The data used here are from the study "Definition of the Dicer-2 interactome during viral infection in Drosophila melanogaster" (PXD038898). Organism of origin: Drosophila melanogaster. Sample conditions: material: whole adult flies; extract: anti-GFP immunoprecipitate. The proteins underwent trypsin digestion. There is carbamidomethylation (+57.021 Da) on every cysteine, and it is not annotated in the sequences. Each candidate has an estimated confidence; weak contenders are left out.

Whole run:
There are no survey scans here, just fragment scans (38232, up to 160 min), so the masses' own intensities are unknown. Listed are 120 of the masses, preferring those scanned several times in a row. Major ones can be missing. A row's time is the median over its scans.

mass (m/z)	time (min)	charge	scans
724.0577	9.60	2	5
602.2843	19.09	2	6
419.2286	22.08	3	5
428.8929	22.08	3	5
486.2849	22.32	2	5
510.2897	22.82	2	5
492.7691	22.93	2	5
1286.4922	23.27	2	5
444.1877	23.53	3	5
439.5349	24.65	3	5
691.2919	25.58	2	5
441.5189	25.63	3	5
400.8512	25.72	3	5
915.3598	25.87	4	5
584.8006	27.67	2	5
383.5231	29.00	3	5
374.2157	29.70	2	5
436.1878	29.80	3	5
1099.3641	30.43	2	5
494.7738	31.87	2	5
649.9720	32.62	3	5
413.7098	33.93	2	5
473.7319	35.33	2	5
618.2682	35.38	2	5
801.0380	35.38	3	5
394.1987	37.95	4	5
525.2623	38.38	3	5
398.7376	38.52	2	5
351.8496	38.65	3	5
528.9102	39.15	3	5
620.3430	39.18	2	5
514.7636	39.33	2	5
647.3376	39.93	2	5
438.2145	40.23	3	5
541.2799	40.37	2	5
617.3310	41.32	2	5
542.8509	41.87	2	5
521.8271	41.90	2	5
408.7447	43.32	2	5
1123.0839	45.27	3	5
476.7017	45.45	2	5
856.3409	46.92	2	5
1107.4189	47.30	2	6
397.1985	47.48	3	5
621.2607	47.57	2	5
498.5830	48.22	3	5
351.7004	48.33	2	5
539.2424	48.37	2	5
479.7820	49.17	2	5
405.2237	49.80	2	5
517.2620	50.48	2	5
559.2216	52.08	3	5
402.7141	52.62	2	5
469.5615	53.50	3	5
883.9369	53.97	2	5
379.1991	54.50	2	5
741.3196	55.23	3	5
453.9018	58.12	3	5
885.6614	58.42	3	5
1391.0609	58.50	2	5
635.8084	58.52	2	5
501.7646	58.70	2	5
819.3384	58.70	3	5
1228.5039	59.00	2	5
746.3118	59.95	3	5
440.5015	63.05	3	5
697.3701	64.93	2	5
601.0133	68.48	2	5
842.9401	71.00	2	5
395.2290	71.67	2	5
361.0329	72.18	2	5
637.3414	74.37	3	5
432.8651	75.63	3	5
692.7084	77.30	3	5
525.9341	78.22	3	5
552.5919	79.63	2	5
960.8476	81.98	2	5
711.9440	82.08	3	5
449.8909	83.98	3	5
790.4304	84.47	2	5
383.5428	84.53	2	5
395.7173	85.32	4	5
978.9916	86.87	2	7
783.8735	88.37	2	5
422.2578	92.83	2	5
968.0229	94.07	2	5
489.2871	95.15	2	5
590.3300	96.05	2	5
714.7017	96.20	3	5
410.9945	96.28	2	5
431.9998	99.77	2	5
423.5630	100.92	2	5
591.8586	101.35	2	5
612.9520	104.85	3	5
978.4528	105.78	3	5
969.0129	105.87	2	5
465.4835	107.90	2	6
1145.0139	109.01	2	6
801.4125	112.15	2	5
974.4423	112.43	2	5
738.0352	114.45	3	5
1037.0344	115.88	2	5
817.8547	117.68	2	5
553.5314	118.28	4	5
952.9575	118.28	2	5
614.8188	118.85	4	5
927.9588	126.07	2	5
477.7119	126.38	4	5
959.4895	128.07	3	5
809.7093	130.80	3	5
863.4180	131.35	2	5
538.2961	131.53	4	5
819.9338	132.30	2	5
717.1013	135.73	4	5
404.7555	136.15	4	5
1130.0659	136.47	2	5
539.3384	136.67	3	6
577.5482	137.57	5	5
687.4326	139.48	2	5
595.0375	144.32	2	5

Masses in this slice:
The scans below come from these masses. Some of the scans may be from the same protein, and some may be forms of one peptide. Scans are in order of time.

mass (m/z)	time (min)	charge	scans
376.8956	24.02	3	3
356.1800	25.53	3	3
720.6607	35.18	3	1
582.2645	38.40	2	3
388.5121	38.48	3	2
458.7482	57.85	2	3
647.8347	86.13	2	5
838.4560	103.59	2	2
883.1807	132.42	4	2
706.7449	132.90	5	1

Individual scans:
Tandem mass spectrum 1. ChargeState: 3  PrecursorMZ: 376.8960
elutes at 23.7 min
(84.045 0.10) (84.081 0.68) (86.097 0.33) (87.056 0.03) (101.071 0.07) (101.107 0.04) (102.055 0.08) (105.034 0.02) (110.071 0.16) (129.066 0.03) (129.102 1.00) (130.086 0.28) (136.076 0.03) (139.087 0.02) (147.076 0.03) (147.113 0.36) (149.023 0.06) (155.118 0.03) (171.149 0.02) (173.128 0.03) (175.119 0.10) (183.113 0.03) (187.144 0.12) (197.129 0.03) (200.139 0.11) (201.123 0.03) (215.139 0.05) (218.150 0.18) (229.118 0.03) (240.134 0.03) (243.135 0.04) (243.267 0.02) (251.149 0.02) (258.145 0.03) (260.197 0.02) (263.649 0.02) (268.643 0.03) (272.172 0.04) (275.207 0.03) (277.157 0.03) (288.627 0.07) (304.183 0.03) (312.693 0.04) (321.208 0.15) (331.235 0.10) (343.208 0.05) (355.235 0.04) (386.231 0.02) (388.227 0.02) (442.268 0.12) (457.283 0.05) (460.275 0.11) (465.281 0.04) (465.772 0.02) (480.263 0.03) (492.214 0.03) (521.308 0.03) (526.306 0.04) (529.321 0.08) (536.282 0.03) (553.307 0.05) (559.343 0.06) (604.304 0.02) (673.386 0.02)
Ions assigned:
y(1)	147.11
y(2)	218.15
y(3)	331.24
y(4)	460.28
y(5)	559.34
y(6)	673.39
y(8)++	465.28
y(9)++	529.32
b(2)	200.14
y(1)-H2O	129.10
y(1)-NH3	130.09
y(2)-NH3	201.12
y(4)-H2O	442.27
b(2)-NH3	183.11
b(5)-NH3	553.31
b(5)-NH3++	277.16
Imm-E-H2O	84.05
Imm-K-NH3	84.08
Imm-L/I	86.10
Imm-N	87.06
Imm-Q	101.07
Imm-K	101.11
Imm-E	102.06
Sequence: AKKQNVELAK
Est. probability: 99%
Protein: Large ribosomal subunit protein uL4 (RpL4, P09180)

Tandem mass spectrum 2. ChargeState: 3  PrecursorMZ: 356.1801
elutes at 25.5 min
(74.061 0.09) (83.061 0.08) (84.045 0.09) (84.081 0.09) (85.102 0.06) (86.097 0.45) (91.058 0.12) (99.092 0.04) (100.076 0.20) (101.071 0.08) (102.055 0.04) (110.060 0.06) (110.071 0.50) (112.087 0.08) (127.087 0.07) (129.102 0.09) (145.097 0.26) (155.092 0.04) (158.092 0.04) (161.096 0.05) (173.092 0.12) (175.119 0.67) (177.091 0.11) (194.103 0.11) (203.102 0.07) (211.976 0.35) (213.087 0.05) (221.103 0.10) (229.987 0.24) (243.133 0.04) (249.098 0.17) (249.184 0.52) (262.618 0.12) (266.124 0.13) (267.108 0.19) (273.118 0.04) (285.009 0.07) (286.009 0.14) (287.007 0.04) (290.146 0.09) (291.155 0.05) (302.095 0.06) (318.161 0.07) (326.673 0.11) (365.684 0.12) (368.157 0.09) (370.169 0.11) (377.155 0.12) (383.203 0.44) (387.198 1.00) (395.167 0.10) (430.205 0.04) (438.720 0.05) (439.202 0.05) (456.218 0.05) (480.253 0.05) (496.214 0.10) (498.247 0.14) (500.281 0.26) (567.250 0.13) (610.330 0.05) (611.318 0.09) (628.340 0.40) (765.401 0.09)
Ions assigned:
y(1)	175.12
y(2)	290.15
y(3)	387.20
y(3)++	194.10
y(4)	500.28
y(5)	628.34
y(6)	765.40
y(6)++	383.20
y(8)++	498.25
b(2)	173.09
b(5)	567.25
y(1)-NH3	158.09
y(2)-NH3	273.12
y(3)-NH3	370.17
y(5)-H2O	610.33
y(5)-NH3	611.32
y(7)-H2O++	438.72
a(2)	145.10
internal-PD	213.09
internal-EH-H2O	249.10
internal-HQ	266.12
internal-EH	267.11
internal-TEH	368.16
internal-EHQ-H2O	377.16
internal-EHQ	395.17
internal-TEHQ	496.21
Imm-T	74.06
Imm-E-H2O	84.05
Imm-L/I	86.10
Imm-Q	101.07
Imm-E	102.06
Imm-H	110.07
Imm-R-NH3	112.09
Sequence: ATEHQIPDR
Est. probability: 99%
Protein: Glutamate dehydrogenase, mitochondrial (Gdh, P54385)

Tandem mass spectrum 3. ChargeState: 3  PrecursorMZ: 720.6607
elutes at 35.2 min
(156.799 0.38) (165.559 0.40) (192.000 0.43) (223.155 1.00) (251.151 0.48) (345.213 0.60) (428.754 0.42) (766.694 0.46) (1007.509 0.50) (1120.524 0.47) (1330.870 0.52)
Ions assigned:
y(3)	345.21
y(10)	1007.51
b(2)	251.15
a(2)	223.16
Sequence: HIDADNEDDKSSTTASQPTK
Est. probability: 60%
Protein: Uncharacterized protein CG4951 (CG4951, A1A708), if the peptide is right

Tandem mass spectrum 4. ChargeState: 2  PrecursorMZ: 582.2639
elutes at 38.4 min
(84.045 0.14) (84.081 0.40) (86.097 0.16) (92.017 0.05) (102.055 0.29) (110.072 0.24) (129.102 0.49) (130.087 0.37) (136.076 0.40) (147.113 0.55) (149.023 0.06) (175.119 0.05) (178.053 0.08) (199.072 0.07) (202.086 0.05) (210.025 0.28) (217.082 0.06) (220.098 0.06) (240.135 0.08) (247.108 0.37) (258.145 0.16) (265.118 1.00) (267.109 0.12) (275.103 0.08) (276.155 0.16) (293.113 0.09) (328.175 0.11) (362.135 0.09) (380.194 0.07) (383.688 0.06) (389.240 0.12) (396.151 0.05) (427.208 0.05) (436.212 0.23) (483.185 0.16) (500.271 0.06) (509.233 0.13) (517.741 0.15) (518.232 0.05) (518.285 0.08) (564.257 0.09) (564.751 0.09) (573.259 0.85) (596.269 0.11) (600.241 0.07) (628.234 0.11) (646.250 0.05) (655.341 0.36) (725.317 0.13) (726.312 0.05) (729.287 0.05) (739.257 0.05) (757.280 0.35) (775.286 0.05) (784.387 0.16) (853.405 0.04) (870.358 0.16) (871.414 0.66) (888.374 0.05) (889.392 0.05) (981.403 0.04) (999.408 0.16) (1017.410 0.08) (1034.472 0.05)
Ions assigned:
y(1)	147.11
y(2)	276.16
y(3)	389.24
y(4)	518.29
y(5)	655.34
y(5)++	328.18
y(6)	784.39
y(7)	871.41
y(7)++	436.21
y(8)	1034.47
y(8)++	517.74
b(2)	293.11
b(5)	646.25
b(6)	775.29
b(7)	888.37
b(8)	1017.41
y(1)-H2O	129.10
y(1)-NH3	130.09
y(2)-H2O	258.15
y(4)-H2O	500.27
y(6)-H2O++	383.69
y(7)-H2O	853.41
y(7)-H2O++	427.21
y(8)-NH3++	509.23
b(2)-H2O	275.10
b(3)-H2O	362.14
b(5)-H2O	628.23
b(6)-H2O	757.28
b(7)-H2O	870.36
b(8)-H2O	999.41
a(1)	102.06
a(2)	265.12
parent-H2O++	573.26
internal-SE-H2O	199.07
internal-SE	217.08
internal-EH	267.11
internal-HEL	380.19
internal-EHE	396.15
internal-SEHE	483.19
Imm-E-H2O	84.05
Imm-K-NH3	84.08
Imm-L/I	86.10
Imm-H	110.07
Imm-Y	136.08
Sequence: EYSEHELEK
Est. probability: 99%
Protein: Glutamate dehydrogenase, mitochondrial (Gdh, P54385)

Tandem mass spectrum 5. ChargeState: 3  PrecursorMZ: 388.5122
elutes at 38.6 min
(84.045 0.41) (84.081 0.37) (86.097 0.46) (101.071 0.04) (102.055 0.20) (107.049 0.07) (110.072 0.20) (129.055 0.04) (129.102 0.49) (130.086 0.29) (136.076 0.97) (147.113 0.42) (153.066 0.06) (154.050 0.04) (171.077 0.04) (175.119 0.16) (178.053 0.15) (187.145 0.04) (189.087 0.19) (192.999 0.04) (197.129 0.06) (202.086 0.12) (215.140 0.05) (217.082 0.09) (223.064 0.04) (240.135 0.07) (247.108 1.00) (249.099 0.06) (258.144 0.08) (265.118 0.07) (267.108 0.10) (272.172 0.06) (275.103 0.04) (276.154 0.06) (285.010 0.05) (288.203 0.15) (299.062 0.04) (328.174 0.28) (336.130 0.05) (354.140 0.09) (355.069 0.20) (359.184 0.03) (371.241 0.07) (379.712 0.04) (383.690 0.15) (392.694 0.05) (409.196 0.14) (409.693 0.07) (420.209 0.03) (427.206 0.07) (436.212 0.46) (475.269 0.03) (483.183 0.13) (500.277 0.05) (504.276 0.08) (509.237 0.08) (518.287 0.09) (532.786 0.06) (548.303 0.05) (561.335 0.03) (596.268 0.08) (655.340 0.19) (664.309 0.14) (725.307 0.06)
Same neutral mass as scan 4, in a different charge state and at about the same time. The peaks in common include scan 4's y(1), y(2), y(4), y(5), y(5)++ and y(7)++.
Ions assigned:
y(1)	147.11
y(2)	276.15
y(4)	518.29
y(5)	655.34
y(5)++	328.17
y(6)++	392.69
y(7)++	436.21
y(1)-H2O	129.10
y(1)-NH3	130.09
y(2)-H2O	258.14
y(6)-H2O++	383.69
y(7)-H2O++	427.21
b(2)-H2O	275.10
a(1)	102.06
a(2)	265.12
internal-SE-CO	189.09
internal-SE	217.08
internal-EH-H2O	249.10
internal-EH	267.11
internal-SEH-H2O	336.13
internal-SEH	354.14
internal-SEHE	483.18
internal-EHEL	509.24
Imm-E-H2O	84.05
Imm-K-NH3	84.08
Imm-L/I	86.10
Imm-H	110.07
Imm-Y	136.08
Sequence: EYSEHELEK
Est. probability: 99%
Protein: Glutamate dehydrogenase, mitochondrial (Gdh, P54385)

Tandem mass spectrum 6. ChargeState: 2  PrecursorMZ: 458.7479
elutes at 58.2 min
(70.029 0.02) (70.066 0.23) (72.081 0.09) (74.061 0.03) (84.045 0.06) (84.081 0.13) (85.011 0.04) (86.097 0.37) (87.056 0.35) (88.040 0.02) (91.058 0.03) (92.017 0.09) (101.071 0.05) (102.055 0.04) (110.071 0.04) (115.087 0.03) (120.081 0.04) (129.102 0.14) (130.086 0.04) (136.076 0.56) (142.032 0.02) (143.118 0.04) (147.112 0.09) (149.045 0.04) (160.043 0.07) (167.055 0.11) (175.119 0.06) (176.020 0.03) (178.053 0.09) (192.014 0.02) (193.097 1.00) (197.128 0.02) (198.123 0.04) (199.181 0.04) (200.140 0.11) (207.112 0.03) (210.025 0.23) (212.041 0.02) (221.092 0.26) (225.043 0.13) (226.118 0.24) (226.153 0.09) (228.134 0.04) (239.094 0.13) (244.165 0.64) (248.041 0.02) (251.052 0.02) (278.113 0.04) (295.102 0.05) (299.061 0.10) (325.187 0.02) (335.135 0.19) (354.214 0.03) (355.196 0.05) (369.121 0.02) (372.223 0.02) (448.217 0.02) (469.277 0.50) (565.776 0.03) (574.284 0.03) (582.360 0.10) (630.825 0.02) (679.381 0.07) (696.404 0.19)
Ions assigned:
y(1)	147.11
y(2)	244.17
y(3)	372.22
y(4)	469.28
y(5)	582.36
y(6)	696.40
b(2)	221.09
b(3)	335.14
b(4)	448.22
y(1)-H2O	129.10
y(1)-NH3	130.09
y(2)-H2O	226.15
y(3)-H2O	354.21
y(3)-NH3	355.20
y(6)-NH3	679.38
a(2)	193.10
internal-PQ-CO	198.12
internal-NL-CO	200.14
internal-PQ	226.12
internal-NL	228.13
internal-YN	278.11
internal-NLP	325.19
Imm-P	70.07
Imm-Q-NH3	84.05
Imm-K-NH3	84.08
Imm-L/I	86.10
Imm-N	87.06
Imm-Q	101.07
Imm-Y	136.08
Sequence: GYNLPQPK
Est. probability: 99%
Protein: Large ribosomal subunit protein uL4 (RpL4, P09180)

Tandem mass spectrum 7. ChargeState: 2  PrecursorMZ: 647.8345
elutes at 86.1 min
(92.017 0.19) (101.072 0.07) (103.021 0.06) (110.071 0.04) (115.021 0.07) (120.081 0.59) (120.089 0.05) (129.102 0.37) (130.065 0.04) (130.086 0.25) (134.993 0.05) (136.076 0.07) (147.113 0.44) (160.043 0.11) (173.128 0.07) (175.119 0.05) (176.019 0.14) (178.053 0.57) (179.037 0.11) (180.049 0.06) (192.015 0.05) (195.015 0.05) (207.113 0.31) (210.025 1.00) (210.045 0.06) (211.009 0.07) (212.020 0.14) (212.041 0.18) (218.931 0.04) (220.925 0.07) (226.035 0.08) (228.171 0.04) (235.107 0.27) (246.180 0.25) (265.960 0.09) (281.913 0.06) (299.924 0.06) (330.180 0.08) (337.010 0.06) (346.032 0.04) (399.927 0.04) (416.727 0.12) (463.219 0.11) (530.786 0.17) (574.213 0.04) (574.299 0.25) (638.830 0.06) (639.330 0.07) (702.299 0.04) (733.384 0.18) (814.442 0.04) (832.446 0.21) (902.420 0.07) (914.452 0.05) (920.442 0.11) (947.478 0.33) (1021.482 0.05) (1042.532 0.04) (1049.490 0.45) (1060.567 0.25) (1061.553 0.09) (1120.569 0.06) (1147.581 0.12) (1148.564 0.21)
Ions assigned:
y(1)	147.11
y(2)	246.18
y(6)	733.38
y(7)	832.45
y(7)++	416.73
y(8)	947.48
y(9)	1060.57
y(9)++	530.79
y(10)	1147.58
y(10)++	574.30
b(2)	235.11
b(4)	463.22
b(8)	920.44
b(9)	1049.49
b(10)	1148.56
y(1)-H2O	129.10
y(1)-NH3	130.09
y(2)-H2O	228.17
y(7)-H2O	814.44
b(3)-H2O	330.18
b(8)-H2O	902.42
a(2)	207.11
a(10)	1120.57
parent-H2O++	638.83
parent-NH3++	639.33
Imm-F	120.08
Sequence: FSLDVSRDEVK
Est. probability: 99%
Protein: Glutamate dehydrogenase, mitochondrial (Gdh, P54385)

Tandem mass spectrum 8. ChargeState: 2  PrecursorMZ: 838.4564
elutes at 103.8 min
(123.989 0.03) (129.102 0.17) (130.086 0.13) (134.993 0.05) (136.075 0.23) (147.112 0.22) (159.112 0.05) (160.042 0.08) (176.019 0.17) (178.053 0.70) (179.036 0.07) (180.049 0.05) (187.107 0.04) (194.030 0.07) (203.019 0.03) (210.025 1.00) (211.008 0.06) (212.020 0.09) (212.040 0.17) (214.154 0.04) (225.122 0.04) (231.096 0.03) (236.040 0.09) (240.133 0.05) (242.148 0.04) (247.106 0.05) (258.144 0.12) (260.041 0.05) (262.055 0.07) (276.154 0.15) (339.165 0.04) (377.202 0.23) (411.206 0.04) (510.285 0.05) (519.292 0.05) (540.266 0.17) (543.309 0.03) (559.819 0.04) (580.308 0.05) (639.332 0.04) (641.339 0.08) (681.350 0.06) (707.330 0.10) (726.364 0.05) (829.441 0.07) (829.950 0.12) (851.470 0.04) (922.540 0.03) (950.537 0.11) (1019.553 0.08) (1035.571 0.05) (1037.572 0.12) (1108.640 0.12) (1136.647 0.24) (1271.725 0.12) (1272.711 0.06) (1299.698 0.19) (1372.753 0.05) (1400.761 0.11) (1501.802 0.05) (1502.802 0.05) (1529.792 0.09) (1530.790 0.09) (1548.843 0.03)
Ions assigned:
y(1)	147.11
y(2)	276.15
y(3)	377.20
y(4)	540.27
y(5)	639.33
y(6)	726.36
y(9)	1035.57
b(6)	641.34
b(8)	851.47
b(9)	950.54
b(10)	1037.57
b(10)++	519.29
b(11)	1136.65
b(12)	1299.70
b(13)	1400.76
b(14)	1529.79
y(1)-H2O	129.10
y(1)-NH3	130.09
y(2)-H2O	258.14
b(2)-H2O	225.12
b(10)-H2O	1019.55
b(10)-H2O++	510.29
b(11)-H2O++	559.82
a(9)	922.54
a(11)	1108.64
a(13)	1372.75
a(14)	1501.80
parent-H2O++	829.44
internal-VS-CO	159.11
internal-VS	187.11
internal-TE	231.10
Imm-Y	136.08
parent-H2O++ 13C	829.95
a(14) 13C	1502.80
b(14) 13C	1530.79
Sequence: (+42.01)-SLGNARPLVSVYTEK
Est. probability: 99%
Protein: Large ribosomal subunit protein uL4 (RpL4, P09180)

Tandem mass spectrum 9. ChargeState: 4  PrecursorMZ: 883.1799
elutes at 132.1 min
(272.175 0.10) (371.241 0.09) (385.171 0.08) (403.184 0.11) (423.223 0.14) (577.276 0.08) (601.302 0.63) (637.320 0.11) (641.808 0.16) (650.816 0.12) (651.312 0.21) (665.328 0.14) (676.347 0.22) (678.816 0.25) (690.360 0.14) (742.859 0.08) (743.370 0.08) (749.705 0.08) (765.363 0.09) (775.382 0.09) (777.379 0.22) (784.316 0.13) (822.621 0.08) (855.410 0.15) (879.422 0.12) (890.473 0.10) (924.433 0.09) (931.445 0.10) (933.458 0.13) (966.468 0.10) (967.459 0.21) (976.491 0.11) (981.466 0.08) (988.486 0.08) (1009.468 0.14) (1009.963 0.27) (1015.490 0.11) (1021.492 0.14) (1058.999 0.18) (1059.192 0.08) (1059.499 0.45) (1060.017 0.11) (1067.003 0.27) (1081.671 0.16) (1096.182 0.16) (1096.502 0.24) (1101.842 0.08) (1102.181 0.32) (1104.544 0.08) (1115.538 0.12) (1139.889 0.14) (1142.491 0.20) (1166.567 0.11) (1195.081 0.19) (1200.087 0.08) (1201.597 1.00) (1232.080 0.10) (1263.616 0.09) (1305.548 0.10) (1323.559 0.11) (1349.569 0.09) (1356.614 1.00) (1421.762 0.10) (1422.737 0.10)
Ions assigned:
y(3)	423.22
y(8)	967.46
y(9)	1096.50
y(11)	1356.61
y(11)++	678.82
y(12)++	742.86
y(17)++	1009.47
y(18)++	1059.00
y(19)++	1115.54
y(28)+++	1101.84
b(11)++	650.82
b(11)-H2O++	641.81
y(17)++ 13C	1009.96
Sequence: LLEDYKNEHGTIVGYQNAKPYEGENLMFEK
Est. probability: 90%
Protein: Glutamate dehydrogenase, mitochondrial (Gdh, P54385)

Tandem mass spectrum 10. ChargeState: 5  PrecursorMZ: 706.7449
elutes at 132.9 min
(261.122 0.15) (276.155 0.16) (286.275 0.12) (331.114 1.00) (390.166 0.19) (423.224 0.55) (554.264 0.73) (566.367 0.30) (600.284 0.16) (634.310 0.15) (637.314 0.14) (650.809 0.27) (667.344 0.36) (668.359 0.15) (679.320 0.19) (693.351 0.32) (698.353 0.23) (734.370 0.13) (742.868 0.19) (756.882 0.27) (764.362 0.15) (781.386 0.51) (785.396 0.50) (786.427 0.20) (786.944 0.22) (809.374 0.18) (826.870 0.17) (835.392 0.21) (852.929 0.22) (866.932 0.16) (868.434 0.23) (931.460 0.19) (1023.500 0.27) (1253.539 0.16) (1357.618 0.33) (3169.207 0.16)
The same neutral mass as scan 9, at another charge. Shared peaks include scan 9's b(11)++, y(3) and y(12)++.
Ions assigned:
y(2)	276.16
y(3)	423.22
y(4)	554.26
y(5)	667.34
y(6)	781.39
y(12)++	742.87
y(14)++	835.39
b(5)	634.31
b(10)++	600.28
b(11)++	650.81
b(13)++	756.88
b(14)++	785.40
b(15)++	866.93
b(18)++	1023.50
y(6)-NH3	764.36
y(14)-NH3++	826.87
b(12)-H2O++	698.35
internal-PY	261.12
internal-PYE	390.17
Sequence: LLEDYKNEHGTIVGYQNAKPYEGENLMFEK
Est. probability: 90%
Protein: Glutamate dehydrogenase, mitochondrial (Gdh, P54385)

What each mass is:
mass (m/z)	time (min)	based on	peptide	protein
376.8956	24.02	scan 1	AKKQNVELAK	RpL4
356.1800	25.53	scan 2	ATEHQIPDR	Gdh
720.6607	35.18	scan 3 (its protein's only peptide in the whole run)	HIDADNEDDKSSTTASQPTK (uncertain)	CG4951, if the peptide is right (rests on one peptide)
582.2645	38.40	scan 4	EYSEHELEK	Gdh
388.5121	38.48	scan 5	EYSEHELEK	Gdh
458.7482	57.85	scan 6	GYNLPQPK	RpL4
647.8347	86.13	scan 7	FSLDVSRDEVK	Gdh
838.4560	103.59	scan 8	(+42.01)-SLGNARPLVSVYTEK	RpL4
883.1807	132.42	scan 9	LLEDYKNEHGTIVGYQNAKPYEGENLMFEK	Gdh
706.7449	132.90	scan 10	LLEDYKNEHGTIVGYQNAKPYEGENLMFEK	Gdh

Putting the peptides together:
- Scans 1, 6 and 8: 3 peptides of Large ribosomal subunit protein uL4 (RpL4, P09180). These scans cover residues 2-16, 279-286 and 358-367 of its 401 residues.
- Scans 2, 4, 5, 7, 9 and 10: 4 peptides of Glutamate dehydrogenase, mitochondrial (Gdh, P54385). These scans cover residues 37-45, 143-153, 183-191 and 338-367 of its 562 residues.